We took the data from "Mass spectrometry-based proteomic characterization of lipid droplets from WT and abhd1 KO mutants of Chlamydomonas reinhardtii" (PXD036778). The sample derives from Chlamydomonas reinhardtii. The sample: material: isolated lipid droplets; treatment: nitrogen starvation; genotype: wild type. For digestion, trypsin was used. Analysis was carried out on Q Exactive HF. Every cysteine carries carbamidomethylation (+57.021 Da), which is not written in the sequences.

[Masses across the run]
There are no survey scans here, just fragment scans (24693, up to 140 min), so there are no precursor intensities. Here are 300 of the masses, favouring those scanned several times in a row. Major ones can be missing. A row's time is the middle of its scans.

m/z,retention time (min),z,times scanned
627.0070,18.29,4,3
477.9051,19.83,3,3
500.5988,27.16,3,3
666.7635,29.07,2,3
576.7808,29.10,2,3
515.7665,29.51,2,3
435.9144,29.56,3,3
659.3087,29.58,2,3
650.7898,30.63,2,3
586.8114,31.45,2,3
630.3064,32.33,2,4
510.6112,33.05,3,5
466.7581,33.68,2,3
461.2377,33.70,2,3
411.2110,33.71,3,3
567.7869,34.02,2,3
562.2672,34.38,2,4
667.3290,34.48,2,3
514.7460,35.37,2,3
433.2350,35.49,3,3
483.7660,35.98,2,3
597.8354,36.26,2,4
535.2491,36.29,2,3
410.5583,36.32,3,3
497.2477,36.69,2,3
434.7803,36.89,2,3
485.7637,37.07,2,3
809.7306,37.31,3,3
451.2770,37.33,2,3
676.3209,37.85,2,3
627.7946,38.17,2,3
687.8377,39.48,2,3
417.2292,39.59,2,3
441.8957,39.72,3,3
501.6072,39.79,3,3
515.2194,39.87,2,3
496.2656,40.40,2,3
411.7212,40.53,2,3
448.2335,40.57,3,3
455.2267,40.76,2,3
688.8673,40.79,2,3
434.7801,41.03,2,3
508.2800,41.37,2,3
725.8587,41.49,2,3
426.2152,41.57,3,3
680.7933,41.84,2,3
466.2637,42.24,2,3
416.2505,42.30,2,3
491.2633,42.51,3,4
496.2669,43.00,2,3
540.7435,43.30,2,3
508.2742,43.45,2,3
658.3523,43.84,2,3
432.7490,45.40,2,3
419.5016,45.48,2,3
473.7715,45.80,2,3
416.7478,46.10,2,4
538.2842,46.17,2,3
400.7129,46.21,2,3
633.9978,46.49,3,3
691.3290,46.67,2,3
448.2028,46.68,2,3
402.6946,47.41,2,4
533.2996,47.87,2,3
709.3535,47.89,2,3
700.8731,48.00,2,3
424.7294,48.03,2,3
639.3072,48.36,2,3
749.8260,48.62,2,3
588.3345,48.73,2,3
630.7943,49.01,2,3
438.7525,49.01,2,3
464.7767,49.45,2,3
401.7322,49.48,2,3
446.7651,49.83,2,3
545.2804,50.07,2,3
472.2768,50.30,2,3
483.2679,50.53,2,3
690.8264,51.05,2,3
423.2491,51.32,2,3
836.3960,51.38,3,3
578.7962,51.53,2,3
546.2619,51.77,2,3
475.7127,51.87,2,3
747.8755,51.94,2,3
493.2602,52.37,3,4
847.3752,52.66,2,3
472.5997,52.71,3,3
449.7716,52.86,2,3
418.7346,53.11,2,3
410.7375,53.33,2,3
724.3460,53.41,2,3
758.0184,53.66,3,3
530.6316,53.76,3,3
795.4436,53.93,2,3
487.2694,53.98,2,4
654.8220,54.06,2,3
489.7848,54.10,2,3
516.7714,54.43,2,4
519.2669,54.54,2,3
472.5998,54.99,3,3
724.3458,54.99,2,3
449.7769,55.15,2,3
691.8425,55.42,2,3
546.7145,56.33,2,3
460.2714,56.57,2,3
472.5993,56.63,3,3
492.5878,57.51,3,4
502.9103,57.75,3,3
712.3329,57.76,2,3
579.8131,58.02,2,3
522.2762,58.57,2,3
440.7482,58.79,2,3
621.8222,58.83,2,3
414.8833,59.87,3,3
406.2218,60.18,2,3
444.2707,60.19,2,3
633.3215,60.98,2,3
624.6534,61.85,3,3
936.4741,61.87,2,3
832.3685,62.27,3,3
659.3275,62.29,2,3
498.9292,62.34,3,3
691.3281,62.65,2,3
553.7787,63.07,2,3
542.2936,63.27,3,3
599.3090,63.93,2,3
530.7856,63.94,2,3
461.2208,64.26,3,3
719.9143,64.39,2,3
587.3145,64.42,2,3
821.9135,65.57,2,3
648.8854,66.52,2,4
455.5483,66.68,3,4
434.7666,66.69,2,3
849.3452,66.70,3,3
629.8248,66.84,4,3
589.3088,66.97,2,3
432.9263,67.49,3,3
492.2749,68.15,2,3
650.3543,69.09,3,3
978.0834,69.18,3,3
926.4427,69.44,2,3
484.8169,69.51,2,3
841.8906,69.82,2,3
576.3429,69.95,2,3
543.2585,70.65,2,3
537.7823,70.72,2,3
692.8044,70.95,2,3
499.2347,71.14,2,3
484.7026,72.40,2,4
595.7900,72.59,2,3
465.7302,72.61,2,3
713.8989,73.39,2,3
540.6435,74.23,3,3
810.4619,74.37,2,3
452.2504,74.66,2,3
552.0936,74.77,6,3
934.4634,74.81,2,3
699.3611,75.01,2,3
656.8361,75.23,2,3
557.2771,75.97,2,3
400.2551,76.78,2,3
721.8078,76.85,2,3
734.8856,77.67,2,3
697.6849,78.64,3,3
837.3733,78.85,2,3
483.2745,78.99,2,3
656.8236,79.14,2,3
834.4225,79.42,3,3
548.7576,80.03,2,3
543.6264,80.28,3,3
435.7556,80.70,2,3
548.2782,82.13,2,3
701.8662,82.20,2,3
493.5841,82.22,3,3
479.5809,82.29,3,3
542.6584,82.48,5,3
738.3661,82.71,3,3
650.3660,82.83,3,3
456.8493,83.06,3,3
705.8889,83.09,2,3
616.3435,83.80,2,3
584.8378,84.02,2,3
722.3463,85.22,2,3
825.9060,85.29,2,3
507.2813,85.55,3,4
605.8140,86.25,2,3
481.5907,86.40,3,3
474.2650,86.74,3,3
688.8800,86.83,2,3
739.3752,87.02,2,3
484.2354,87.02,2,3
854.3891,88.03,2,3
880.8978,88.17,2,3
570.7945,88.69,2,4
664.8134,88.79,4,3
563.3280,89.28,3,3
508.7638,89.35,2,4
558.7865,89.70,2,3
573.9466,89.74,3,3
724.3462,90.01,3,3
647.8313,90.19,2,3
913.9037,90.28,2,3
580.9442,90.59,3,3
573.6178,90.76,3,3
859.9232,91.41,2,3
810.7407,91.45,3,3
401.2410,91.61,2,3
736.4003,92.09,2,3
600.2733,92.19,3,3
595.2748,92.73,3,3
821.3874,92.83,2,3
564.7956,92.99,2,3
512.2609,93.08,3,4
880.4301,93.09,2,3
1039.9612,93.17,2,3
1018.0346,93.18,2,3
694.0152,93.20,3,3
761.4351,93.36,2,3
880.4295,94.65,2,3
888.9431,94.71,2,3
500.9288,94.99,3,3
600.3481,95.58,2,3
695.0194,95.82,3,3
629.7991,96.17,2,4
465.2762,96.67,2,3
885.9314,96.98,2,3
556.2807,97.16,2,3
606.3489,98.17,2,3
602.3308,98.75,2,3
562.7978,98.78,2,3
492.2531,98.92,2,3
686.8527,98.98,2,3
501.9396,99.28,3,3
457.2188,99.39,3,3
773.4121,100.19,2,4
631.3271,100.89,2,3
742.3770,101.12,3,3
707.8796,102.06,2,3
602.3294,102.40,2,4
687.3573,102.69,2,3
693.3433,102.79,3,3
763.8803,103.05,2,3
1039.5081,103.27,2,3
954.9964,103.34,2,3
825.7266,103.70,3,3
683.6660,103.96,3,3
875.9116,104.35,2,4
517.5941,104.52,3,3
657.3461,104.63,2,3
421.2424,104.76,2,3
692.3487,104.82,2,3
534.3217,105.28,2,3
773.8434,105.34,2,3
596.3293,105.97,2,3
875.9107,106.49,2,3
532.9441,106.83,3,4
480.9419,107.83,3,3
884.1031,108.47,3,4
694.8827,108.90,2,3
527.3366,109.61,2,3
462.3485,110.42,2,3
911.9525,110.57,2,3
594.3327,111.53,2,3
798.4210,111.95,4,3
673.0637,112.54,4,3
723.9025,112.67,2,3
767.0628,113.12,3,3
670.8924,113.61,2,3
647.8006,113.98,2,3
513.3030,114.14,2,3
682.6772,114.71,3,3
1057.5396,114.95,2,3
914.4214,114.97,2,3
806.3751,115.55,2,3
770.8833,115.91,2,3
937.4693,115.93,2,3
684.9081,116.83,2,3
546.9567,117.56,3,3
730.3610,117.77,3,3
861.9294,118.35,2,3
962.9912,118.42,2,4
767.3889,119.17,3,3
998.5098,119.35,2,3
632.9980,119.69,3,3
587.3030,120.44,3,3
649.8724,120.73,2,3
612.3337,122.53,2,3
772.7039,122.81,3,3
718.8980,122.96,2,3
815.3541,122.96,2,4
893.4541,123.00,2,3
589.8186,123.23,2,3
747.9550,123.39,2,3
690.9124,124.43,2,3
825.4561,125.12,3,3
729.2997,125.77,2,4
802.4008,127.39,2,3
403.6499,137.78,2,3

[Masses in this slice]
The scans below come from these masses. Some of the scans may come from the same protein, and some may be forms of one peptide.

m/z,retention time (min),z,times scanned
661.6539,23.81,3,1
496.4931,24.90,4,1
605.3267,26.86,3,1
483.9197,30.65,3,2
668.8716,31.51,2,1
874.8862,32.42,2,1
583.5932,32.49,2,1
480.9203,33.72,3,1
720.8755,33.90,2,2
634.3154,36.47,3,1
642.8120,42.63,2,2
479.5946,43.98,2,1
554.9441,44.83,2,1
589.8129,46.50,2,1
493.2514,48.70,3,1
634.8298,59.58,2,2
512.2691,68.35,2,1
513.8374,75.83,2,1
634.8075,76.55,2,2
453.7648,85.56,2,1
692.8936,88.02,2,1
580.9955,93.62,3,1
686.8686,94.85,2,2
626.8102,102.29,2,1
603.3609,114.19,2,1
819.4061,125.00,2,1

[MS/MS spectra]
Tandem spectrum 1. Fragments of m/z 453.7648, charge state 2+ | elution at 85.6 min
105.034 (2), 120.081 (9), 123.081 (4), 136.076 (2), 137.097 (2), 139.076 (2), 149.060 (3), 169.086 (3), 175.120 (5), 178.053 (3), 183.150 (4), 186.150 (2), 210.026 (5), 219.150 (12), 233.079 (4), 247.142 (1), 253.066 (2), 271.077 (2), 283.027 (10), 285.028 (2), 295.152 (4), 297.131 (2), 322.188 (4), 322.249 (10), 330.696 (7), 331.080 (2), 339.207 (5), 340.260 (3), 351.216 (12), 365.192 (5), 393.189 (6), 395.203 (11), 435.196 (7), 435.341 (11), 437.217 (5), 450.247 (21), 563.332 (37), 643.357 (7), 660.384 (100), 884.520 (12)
Ranked matches:
#1 FVPLQFR (0.99)
Labelled peaks:
y1 175.120
y2 322.188
y3 450.247
y4 563.332
y5 660.384
y5^2 330.696
b2 247.142
y5-17 643.357
a2 219.150
internal-PLQ 339.207
imm. F 120.081

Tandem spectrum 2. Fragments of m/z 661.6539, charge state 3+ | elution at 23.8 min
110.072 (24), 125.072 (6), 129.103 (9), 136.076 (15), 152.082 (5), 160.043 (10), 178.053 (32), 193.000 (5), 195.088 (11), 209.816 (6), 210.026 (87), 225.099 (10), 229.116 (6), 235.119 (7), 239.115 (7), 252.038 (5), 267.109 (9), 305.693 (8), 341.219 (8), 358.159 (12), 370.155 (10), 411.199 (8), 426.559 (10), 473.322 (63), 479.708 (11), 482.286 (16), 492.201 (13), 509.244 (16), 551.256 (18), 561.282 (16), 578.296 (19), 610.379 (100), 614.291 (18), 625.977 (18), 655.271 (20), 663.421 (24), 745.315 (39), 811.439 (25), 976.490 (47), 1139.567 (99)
Ranked matches:
#1 YSHEEVVYGDGHHGLRK (0.90)
Labelled peaks:
y4 473.322
y5 610.379
y5^2 305.693
y10 1139.567
b6 745.315
y1-18 129.103
y10-18^2 561.282
b3-18 370.155
internal-GH 195.088
internal-SH 225.099
internal-EV 229.116
internal-HE-28 239.115
internal-HE 267.109
internal-EEV 358.159
imm. H 110.072
imm. Y 136.076

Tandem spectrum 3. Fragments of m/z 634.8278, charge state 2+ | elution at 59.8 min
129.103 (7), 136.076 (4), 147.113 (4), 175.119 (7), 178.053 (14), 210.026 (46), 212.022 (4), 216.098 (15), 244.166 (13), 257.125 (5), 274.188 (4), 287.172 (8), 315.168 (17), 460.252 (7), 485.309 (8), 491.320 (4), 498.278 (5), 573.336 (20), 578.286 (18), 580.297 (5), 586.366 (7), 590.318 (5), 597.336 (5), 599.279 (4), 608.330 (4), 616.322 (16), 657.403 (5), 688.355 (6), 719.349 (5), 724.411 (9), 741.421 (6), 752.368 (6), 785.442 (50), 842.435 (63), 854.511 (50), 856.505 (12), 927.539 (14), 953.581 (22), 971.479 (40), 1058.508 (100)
Ranked matches:
#1 LPSEGPDLGEVR (0.99)
Labelled peaks:
y1 175.119
y2 274.188
y4 460.252
y5 573.336
y8 842.435
y9 971.479
y10 1058.508
y11^2 578.286
Another precursor seems to contribute: SGAVVLQQGALPK, charge 2, m/z 634.37; its peaks: y1 147.113, b3 216.098, y2 244.166, b4 315.168, y5 485.309, y7 741.421, y8 854.511, y9 953.581

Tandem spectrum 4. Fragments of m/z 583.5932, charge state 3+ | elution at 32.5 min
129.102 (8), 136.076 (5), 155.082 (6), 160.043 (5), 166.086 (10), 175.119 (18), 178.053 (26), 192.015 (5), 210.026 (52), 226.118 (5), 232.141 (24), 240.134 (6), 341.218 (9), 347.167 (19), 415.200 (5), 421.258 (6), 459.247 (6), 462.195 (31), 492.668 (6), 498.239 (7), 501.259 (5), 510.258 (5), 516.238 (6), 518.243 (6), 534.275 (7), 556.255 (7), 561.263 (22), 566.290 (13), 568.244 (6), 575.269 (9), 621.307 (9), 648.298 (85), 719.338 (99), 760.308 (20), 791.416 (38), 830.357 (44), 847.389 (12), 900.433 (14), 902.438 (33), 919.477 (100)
Ranked matches:
#1 ATAGSGAEDAAQASVDDGR (0.99)
Labelled peaks:
y1 175.119
y2 232.141
y3 347.167
y4 462.195
y5 561.263
y6 648.298
y7 719.338
y8 847.389
b7 516.238
b9 760.308
y8-17 830.357
y8-18^2 415.200
b2-18 155.082
b3-18 226.118
b7-18 498.239

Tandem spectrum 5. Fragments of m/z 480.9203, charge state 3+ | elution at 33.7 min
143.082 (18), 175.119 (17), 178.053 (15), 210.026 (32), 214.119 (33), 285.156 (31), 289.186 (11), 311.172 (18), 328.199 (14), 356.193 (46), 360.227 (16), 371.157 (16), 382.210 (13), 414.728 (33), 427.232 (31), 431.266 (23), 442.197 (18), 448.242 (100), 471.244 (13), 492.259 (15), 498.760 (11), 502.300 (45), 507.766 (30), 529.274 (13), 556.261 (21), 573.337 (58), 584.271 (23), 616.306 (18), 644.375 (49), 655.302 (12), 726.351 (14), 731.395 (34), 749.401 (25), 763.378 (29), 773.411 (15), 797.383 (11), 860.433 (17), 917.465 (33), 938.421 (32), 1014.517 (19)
Ranked matches:
#1 AAAAAAPGSEAAAAAAAK (0.99)
Labelled peaks:
y3 289.186
y4 360.227
y5 431.266
y6 502.300
y7 573.337
y8 644.375
y9 773.411
y11 917.465
y12 1014.517
y12^2 507.766
b2 143.082
b3 214.119
b4 285.156
b5 356.193
b6 427.232
b10 797.383
y12-18^2 498.760
a5 328.199
internal-AAAP 311.172
internal-PGSE 371.157
internal-PGSEA 442.197

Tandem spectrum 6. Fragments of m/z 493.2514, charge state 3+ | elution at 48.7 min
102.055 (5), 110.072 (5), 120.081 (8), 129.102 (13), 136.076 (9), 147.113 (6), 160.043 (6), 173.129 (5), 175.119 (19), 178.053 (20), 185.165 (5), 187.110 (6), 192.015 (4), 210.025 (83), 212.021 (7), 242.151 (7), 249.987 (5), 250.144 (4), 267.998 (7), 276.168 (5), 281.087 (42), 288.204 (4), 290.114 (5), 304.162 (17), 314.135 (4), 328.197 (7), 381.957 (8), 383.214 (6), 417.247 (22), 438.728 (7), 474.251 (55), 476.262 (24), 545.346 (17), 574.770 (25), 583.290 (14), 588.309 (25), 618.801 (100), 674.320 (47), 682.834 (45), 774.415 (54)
Ranked matches:
#1 LQAW(diox)ASLSREER (0.90)
Labelled peaks:
y1 175.119
y2 304.162
y7^2 438.728
y8^2 474.251
y9^2 583.290
y10^2 618.801
y11^2 682.834
b2 242.151
y9-17^2 574.770
y11-17^2 674.320
internal-AW(diox) 290.114
imm. E 102.055

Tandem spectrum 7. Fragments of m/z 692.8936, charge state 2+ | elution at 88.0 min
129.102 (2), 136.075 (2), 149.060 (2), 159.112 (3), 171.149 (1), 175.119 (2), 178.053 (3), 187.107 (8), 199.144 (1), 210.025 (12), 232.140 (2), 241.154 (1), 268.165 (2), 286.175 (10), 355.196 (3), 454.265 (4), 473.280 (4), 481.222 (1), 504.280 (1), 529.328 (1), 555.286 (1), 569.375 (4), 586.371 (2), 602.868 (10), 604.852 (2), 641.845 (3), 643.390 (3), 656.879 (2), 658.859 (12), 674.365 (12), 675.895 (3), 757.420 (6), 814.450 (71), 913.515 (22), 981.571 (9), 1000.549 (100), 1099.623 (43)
Ranked matches:
#1 SVVVSVGNGLAAVGR (0.90)
Labelled peaks:
y1 175.119
y2 232.140
y5 473.280
y6 586.371
y7 643.390
y8 757.420
y9 814.450
y10 913.515
y11 1000.549
y12 1099.623
b2 187.107
b3 286.175
b3-18 268.165
b5-18 454.265
a2 159.112
internal-VV-28 171.149
internal-VV 199.144

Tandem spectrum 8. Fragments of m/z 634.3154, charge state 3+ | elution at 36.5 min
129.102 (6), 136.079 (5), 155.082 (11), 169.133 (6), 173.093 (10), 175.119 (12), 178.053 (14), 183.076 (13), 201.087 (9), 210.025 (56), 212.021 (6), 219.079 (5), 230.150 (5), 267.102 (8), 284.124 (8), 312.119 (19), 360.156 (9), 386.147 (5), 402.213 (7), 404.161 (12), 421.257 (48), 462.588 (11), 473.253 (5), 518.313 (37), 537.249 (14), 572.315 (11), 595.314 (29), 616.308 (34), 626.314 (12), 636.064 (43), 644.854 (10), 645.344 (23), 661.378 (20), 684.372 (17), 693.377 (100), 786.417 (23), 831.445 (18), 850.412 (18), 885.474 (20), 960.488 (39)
Ranked matches:
#1 EAEADPVTKESVKIHTM(ox) (0.99)
Labelled peaks:
y2 267.102
y3 404.161
y5 645.344
y7 831.445
y8 960.488
y10^2 595.314
y11^2 644.854
y12^2 693.377
y14^2 786.417
b2 201.087
y3-18 386.147
y12-64^2 661.378
y12-18^2 684.372
b2-18 183.076
b3-18 312.119
a2 173.093
internal-TK 230.150
internal-ADP 284.124

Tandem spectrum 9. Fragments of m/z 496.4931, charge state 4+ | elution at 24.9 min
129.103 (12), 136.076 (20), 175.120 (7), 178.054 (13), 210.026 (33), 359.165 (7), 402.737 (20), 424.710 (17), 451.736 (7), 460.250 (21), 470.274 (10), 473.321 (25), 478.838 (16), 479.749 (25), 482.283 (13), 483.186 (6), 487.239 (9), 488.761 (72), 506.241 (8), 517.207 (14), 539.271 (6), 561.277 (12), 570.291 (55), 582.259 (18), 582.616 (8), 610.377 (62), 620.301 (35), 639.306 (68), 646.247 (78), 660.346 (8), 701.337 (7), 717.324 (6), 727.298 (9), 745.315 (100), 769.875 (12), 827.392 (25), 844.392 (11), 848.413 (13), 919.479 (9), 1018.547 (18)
Same neutral mass as scan 2, in a different charge state. The peaks in common include that scan's b6, y4 and y5.
Ranked matches:
#1 YSHEEVVYGDGHHGLRK (0.99)
Labelled peaks:
y4 473.321
y5 610.377
y7^2 402.737
y8 919.479
y8^2 460.250
y9^2 488.761
y10^2 570.291
b4 517.207
b5 646.247
b6 745.315
b7 844.392
y1-18 129.103
y8-17^2 451.736
y9-18^2 479.749
y10-18^2 561.277
y12-18^2 660.346
b6-18 727.298
a6 717.324
internal-SHEE 483.186
imm. Y 136.076

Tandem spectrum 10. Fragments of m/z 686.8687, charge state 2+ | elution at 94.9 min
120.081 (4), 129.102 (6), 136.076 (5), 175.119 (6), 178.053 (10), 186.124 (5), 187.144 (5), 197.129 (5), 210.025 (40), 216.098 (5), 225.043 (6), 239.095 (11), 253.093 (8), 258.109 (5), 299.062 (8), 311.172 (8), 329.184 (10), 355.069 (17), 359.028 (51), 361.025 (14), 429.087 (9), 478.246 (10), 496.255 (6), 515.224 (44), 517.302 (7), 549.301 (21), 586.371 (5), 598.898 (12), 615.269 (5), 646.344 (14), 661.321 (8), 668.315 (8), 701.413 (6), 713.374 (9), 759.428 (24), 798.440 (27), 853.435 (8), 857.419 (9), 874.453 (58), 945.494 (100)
Ranked matches:
#1 ITNVADIEQELK (0.99)
Labelled peaks:
y4 517.302
y5 646.344
y6 759.428
y7 874.453
y8 945.494
b3 329.184
y1-18 129.102
b2-18 197.129
b3-18 311.172
a2 187.144

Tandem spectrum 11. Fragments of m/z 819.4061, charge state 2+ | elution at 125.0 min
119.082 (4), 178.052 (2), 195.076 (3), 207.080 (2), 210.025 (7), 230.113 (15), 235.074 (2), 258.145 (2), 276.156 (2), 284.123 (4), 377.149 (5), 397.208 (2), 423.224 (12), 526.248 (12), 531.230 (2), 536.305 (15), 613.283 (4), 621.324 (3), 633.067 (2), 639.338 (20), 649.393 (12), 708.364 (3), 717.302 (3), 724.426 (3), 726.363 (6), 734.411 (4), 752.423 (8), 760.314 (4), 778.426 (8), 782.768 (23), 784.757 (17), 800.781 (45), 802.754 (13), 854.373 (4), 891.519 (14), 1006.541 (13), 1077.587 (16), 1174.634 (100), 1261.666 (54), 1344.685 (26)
Ranked matches:
#1 TQM(ox)SPADLELLFEK (0.99)
Labelled peaks:
y2 276.156
y3 423.224
y4 536.305
y5 649.393
y6 778.426
y7 891.519
y8 1006.541
y9 1077.587
y10 1174.634
y11 1261.666
b2 230.113
b3 377.149
y2-18 258.145
internal-M(ox)S-28 207.080
internal-M(ox)S 235.074
internal-PAD 284.123
internal-PADL 397.208
internal-PADLE 526.248
internal-PADLEL 639.338

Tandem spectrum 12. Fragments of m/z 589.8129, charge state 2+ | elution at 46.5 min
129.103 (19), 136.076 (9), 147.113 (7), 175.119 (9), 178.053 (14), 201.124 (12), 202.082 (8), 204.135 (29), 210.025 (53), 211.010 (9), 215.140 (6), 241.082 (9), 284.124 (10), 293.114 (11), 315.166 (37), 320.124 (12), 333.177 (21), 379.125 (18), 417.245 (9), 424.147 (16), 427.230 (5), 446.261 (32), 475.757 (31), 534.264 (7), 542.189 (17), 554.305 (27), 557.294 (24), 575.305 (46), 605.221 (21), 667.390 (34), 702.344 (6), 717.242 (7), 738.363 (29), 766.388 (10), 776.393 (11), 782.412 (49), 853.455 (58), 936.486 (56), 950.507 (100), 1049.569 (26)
Ranked matches:
#1 EVPADLHIER (0.99)
Labelled peaks:
y1 175.119
y3 417.245
y4 554.305
y5 667.390
y6 782.412
y7 853.455
y7^2 427.230
y8 950.507
y8^2 475.757
y9 1049.569
a2 201.124
internal-PAD 284.124
internal-PADLH 534.264

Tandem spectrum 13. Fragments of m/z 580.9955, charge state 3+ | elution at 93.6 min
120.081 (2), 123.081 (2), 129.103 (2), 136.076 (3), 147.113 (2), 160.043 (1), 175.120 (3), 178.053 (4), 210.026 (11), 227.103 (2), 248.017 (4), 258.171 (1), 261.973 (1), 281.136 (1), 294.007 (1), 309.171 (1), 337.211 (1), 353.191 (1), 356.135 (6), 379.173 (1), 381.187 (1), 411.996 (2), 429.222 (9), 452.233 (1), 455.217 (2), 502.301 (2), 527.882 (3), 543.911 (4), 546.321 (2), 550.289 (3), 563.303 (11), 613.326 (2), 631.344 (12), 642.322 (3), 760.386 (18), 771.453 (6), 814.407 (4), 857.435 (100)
Ranked matches:
#1 LKETLSVIPEEVVER (0.90)
Labelled peaks:
y1 175.120
y4 502.301
y5 631.344
y6 760.386
y7 857.435
y7^2 429.222
b7 771.453
y5-18 613.326
internal-PE 227.103
internal-PEEV 455.217

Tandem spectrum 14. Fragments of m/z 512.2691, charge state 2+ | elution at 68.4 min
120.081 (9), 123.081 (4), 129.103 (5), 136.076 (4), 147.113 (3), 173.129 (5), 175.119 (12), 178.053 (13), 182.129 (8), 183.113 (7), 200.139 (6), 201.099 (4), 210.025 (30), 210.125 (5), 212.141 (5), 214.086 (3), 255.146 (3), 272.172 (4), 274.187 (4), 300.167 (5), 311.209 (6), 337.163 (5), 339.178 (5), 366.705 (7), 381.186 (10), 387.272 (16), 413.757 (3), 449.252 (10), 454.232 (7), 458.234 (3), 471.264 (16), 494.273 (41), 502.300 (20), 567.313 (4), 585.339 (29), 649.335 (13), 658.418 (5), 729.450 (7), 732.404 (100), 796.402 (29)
Ranked matches:
#1 QVFM(ox)DLVR (0.99)
Labelled peaks:
y1 175.119
y2 274.187
y3 387.272
y4 502.300
y5 649.335
y6 796.402
y5-64 585.339
y6-64 732.404
b2-18 210.125
a2 200.139
imm. F 120.081

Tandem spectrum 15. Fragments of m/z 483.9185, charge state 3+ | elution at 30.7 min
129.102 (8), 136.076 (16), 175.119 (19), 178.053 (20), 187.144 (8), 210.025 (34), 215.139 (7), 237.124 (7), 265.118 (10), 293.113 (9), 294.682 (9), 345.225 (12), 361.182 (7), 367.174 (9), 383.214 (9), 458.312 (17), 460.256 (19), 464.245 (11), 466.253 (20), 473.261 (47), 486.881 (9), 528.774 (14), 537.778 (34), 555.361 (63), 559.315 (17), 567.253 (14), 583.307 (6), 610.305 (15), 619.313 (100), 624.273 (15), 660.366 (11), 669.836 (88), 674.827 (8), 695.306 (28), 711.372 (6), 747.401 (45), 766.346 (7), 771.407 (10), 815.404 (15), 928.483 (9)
Ranked matches:
#1 ASHAAEGAAEPLVAR (0.99)
Labelled peaks:
y1 175.119
y3 345.225
y4 458.312
y5 555.361
b4 367.174
b6 567.253
b7 624.273
b8 695.306
b9 766.346

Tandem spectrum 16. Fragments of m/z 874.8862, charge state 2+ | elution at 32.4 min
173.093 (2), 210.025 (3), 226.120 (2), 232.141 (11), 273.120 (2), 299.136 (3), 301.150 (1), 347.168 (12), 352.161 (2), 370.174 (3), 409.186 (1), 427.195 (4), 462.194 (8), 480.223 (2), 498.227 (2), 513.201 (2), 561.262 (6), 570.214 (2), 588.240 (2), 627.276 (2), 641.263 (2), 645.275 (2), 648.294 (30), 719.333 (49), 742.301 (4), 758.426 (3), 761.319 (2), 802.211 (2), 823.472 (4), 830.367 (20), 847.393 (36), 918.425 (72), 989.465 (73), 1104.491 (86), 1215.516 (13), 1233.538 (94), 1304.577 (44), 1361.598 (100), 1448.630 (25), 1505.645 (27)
Same neutral mass as scan 4, at another charge and at about the same time. The peaks in common include that scan's y2, y3, y4, y5, y6, y7 and y8.
Ranked matches:
#1 ATAGSGAEDAAQASVDDGR (0.99)
Labelled peaks:
y2 232.141
y3 347.168
y4 462.194
y5 561.262
y6 648.294
y7 719.333
y8 847.393
y9 918.425
y10 989.465
y11 1104.491
y12 1233.538
y13 1304.577
y14 1361.598
y15 1448.630
y16 1505.645
b2 173.093
b4 301.150
b8 645.275
y8-17 830.367
y12-18 1215.516
b3-18 226.120
b5-18 370.174
b6-18 427.195
b7-18 498.227
b8-18 627.276
b9-18 742.301
internal-AGSG 273.120

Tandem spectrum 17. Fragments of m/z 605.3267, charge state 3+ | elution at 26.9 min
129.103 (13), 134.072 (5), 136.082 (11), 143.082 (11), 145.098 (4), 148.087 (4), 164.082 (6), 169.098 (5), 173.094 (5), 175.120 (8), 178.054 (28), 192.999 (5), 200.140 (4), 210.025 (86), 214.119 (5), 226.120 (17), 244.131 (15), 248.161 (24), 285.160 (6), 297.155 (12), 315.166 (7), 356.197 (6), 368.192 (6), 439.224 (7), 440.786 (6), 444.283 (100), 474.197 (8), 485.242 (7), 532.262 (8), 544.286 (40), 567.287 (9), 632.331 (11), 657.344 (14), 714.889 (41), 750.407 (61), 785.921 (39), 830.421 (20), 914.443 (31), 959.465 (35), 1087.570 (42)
Ranked matches:
#1 AATAAAAAKKEAEADPVTK (0.99)
Labelled peaks:
y2 248.161
y4 444.283
y8 830.421
y9 959.465
y10 1087.570
y10^2 544.286
y14^2 714.889
y15^2 750.407
y16^2 785.921
b2 143.082
b3 244.131
b4 315.166
y1-18 129.103
b3-18 226.120
b4-18 297.155
b5-18 368.192
b6-18 439.224
internal-AT-28 145.098
internal-AT 173.094
internal-AK 200.140
internal-AAA 214.119

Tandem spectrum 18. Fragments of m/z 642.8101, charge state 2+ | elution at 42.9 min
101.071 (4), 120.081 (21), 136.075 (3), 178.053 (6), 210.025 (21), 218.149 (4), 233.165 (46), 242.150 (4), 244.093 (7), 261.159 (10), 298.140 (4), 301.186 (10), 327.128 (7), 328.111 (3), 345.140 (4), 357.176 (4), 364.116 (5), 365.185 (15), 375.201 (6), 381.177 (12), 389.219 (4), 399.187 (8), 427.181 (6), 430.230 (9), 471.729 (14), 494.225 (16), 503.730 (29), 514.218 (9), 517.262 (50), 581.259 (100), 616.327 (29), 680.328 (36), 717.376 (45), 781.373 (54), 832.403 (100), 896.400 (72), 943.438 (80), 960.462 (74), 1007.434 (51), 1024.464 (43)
Ranked matches:
#1 FLQDTVSEM(ox)AK (0.99)
Labelled peaks:
y2 218.149
y3 365.185
y4 494.225
y5 581.259
y6 680.328
y7 781.373
y8 896.400
y9 1024.464
b2 261.159
b3 389.219
y3-64 301.186
y4-64 430.230
y5-64 517.262
y6-64 616.327
y7-64 717.376
y8-64 832.403
y9-64 960.462
y9-17 1007.434
y9-18^2 503.730
a2 233.165
internal-LQ 242.150
internal-QD 244.093
internal-QDT-18 327.128
internal-QDT 345.140
internal-LQD 357.176
internal-SEM(ox) 364.116
imm. Q 101.071
imm. F 120.081

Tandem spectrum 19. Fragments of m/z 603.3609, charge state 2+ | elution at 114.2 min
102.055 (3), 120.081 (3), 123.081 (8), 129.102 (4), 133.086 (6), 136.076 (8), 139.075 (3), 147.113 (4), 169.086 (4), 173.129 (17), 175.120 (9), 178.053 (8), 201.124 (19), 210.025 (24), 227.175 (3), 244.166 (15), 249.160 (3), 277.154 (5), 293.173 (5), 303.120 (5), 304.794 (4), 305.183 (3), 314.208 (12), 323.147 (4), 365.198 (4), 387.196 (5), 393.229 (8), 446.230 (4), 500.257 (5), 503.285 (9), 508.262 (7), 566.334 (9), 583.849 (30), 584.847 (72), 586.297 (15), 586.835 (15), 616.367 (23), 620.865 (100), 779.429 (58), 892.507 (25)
Ranked matches:
#1 SLLLYLSTAPK (0.99)
Labelled peaks:
y1 147.113
y2 244.166
y5 503.285
y6 616.367
y7 779.429
y8 892.507
b2 201.124
b3 314.208
y1-18 129.102
a2 173.129
imm. Y 136.076

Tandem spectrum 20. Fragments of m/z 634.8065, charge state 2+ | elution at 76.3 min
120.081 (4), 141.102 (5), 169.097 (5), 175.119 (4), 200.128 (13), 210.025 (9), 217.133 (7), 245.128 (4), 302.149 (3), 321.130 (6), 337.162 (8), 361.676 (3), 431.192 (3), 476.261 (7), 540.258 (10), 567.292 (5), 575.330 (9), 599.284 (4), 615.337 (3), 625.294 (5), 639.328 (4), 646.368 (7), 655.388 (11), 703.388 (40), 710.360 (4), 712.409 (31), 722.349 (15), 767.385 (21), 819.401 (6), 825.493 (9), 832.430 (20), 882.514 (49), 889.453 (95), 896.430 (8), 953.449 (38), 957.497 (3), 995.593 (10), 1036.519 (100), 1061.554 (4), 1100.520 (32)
Ranked matches:
#1 APFGEGAVAFM(ox)R (0.99)
Labelled peaks:
y1 175.119
y4 540.258
y5 639.328
y6 710.360
y7 767.385
y8 896.430
y9 953.449
y10 1100.520
y11^2 599.284
b2 169.097
y4-64 476.261
y5-64 575.330
y6-64 646.368
y7-64 703.388
y8-64 832.430
y9-64 889.453
y10-64 1036.519
y11-64^2 567.292
a2 141.102
internal-PFG 302.149
internal-PFGE 431.192
imm. F 120.081

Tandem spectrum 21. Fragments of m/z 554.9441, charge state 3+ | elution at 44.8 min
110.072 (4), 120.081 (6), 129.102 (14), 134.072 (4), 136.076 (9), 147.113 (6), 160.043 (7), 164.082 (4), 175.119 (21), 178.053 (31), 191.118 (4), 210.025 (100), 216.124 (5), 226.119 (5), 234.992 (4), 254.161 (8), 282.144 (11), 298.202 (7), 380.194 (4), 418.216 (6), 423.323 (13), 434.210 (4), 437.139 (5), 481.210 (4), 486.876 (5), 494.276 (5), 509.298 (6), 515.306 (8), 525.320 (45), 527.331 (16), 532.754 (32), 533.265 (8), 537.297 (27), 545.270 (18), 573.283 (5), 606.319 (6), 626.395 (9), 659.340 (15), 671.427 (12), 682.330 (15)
Ranked matches: unassigned

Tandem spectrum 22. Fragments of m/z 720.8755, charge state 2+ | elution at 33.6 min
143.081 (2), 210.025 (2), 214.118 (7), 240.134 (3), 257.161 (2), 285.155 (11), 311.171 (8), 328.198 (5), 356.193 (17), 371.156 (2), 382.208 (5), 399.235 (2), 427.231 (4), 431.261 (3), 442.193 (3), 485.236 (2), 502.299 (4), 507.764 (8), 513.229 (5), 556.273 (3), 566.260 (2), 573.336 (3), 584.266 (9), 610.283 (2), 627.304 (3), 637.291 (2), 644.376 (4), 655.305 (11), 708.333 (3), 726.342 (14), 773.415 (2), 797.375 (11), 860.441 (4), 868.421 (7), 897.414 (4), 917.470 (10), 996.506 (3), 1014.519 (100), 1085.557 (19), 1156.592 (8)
Same neutral mass as scan 5, in a different charge state and at about the same time. Shared peaks include that scan's y5, y6, y7, y8, y9, y11, y12 and y12^2.
Ranked matches:
#1 AAAAAAPGSEAAAAAAAK (0.99)
Labelled peaks:
y5 431.261
y6 502.299
y7 573.336
y8 644.376
y9 773.415
y10 860.441
y11 917.470
y12 1014.519
y12^2 507.764
y13 1085.557
y14 1156.592
b2 143.081
b3 214.118
b4 285.155
b5 356.193
b6 427.231
b10 797.375
b11 868.421
y12-18 996.506
a4 257.161
a5 328.198
a6 399.235
internal-AAP 240.134
internal-AAAP 311.171
internal-PGSE 371.156
internal-PGSEA 442.193
internal-PGSEAA 513.229

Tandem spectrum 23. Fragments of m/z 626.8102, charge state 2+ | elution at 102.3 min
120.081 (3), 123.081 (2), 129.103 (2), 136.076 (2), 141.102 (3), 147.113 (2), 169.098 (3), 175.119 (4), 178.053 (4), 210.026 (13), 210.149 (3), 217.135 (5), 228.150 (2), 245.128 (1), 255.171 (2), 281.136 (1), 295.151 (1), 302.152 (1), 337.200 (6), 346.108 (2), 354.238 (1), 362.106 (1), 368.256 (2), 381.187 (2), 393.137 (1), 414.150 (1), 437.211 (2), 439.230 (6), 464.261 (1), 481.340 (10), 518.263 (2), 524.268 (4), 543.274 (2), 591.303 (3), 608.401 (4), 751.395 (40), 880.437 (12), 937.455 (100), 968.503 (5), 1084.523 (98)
Against scan 20, the neutral mass is about 15.99 Da lighter. Shared peaks include that scan's b2 and y1. Shifted by that mass: scan 20's y4 to 524.268, y7 to 751.395, y8 to 880.437, y9 to 937.455, y10 to 1084.523.
Ranked matches:
#1 APFGEGAVAFMR (0.99)
Labelled peaks:
y1 175.119
y4 524.268
y7 751.395
y8 880.437
y9 937.455
y10 1084.523
y11^2 591.303
b2 169.098
a2 141.102
internal-PF-28 217.135
internal-PF 245.128
internal-PFG 302.152
imm. F 120.081

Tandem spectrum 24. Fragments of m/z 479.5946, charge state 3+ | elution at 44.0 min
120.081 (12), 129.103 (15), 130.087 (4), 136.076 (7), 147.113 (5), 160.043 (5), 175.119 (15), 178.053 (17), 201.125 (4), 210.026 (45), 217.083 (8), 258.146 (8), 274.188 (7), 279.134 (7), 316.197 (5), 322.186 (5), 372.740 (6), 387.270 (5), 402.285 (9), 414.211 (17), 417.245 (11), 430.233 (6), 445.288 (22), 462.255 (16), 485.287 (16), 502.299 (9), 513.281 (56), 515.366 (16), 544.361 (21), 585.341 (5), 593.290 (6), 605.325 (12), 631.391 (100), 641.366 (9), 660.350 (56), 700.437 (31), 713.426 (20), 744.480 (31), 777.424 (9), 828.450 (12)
Ranked matches:
#1 ERQVFM(ox)DLVRK (0.99)
Labelled peaks:
y1 147.113
y3 402.285
y4 515.366
y6 777.424
b3 414.211
b4 513.281
b5 660.350
y1-18 129.103
y1-17 130.087
a4 485.287
imm. F 120.081

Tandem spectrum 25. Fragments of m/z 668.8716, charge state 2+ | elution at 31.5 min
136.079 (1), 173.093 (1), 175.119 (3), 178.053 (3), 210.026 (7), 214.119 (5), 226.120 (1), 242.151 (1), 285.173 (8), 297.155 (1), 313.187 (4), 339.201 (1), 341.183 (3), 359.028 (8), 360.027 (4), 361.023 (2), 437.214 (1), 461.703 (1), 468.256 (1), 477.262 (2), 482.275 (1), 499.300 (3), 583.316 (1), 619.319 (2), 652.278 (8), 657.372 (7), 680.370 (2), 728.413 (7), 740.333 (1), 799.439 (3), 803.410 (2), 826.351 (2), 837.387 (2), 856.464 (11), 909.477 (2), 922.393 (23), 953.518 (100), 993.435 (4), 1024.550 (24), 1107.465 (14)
Ranked matches:
#1 AAAVAPGAAGTPVQR (0.99)
Labelled peaks:
y1 175.119
y4 499.300
y6 657.372
y7 728.413
y8 799.439
y9 856.464
y10 953.518
y10^2 477.262
y11 1024.550
b3 214.119
b4 313.187
b9 680.370
y4-17 482.275
y5-17 583.316
y10-18^2 468.256
internal-APG 226.120
internal-AAV 242.151
internal-APGA 297.155
internal-AVAP 339.201

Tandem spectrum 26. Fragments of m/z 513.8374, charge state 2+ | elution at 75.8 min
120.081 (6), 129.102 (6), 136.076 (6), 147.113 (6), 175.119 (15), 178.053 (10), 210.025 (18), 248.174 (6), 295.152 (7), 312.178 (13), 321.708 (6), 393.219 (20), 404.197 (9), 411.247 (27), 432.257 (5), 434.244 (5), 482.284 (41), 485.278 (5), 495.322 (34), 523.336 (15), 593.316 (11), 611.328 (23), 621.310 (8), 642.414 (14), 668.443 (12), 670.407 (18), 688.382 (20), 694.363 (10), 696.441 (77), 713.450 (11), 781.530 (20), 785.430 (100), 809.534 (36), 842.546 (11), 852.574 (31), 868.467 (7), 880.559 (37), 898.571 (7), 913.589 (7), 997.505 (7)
Ranked matches:
#1 LAIRLELAK (0.99)
Labelled peaks:
y1 147.113
y7 842.546
y8 913.589
b6 696.441
b7 809.534
b8 880.559
y1-18 129.102
a6 668.443
a7 781.530

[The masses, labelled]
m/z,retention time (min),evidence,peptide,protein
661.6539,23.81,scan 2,YSHEEVVYGDGHHGLRK,Uncharacterized protein (A8IU42)
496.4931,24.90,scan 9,YSHEEVVYGDGHHGLRK,Uncharacterized protein (A8IU42)
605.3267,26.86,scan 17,AATAAAAAKKEAEADPVTK,Mitochondrial proton/calcium exchanger protein (A0A2K3CWS2)
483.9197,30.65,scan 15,ASHAAEGAAEPLVAR,Uncharacterized protein (A0A2K3CWA7)
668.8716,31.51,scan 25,AAAVAPGAAGTPVQR,Uncharacterized protein (A0A2K3CWA7)
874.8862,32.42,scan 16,ATAGSGAEDAAQASVDDGR,DUF1214 domain-containing protein (A0A2K3E602)
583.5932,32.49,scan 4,ATAGSGAEDAAQASVDDGR,DUF1214 domain-containing protein (A0A2K3E602)
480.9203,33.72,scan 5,AAAAAAPGSEAAAAAAAK,Mitochondrial proton/calcium exchanger protein (A0A2K3CWS2)
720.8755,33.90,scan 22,AAAAAAPGSEAAAAAAAK,Mitochondrial proton/calcium exchanger protein (A0A2K3CWS2)
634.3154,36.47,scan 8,EAEADPVTKESVKIHTM(ox),Mitochondrial proton/calcium exchanger protein (A0A2K3CWS2)
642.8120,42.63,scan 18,FLQDTVSEM(ox)AK,Mitochondrial proton/calcium exchanger protein (A0A2K3CWS2)
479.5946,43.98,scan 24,ERQVFM(ox)DLVRK,Mitochondrial proton/calcium exchanger protein (A0A2K3CWS2)
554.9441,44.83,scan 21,not assigned,-
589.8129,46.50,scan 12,EVPADLHIER,DUF1214 domain-containing protein (A0A2K3E602)
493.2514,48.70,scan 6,LQAW(diox)ASLSREER,Mitochondrial proton/calcium exchanger protein (A0A2K3CWS2)
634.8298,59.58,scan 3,LPSEGPDLGEVR,Uncharacterized protein (A0A2K3CWA7)
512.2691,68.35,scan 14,QVFM(ox)DLVR,Mitochondrial proton/calcium exchanger protein (A0A2K3CWS2)
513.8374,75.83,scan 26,LAIRLELAK,Mitochondrial proton/calcium exchanger protein (A0A2K3CWS2)
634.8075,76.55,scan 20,APFGEGAVAFM(ox)R,Mitochondrial proton/calcium exchanger protein (A0A2K3CWS2)
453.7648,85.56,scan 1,FVPLQFR,Uncharacterized protein (A8IYH3)
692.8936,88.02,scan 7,SVVVSVGNGLAAVGR,Mitochondrial proton/calcium exchanger protein (A0A2K3CWS2)
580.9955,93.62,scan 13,LKETLSVIPEEVVER,Mitochondrial proton/calcium exchanger protein (A0A2K3CWS2)
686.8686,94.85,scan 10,ITNVADIEQELK,DnaJ-like protein (A0A2K3CNY6)
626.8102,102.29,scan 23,APFGEGAVAFMR,Mitochondrial proton/calcium exchanger protein (A0A2K3CWS2)
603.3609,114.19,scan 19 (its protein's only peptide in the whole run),SLLLYLSTAPK,ND2 (rests on one peptide)
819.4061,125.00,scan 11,TQM(ox)SPADLELLFEK,Mitochondrial proton/calcium exchanger protein (A0A2K3CWS2)

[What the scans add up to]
- Scans 3, 15 and 25: 3 peptides of Uncharacterized protein (CHLRE_16g691327v5, A0A2K3CWA7). These scans cover residues 257-271, 339-350 and 458-472 of its 645 residues.
- Scans 4, 12 and 16: 2 peptides of DUF1214 domain-containing protein (CHLRE_01g018450v5, A0A2K3E602). These scans cover residues 3-21 and 201-210 of its 443 residues.
- Scans 5, 6, 7, 8, 11, 13, 14, 17, 18, 20, 22, 23, 24 and 26: 12 peptides of Mitochondrial proton/calcium exchanger protein (CHLRE_15g639150v5, A0A2K3CWS2). These scans cover residues 153-167, 176-187, 295-314, 435-446, 492-506, 655-672, 732-742, 840-853 and 906-932 of its 932 residues.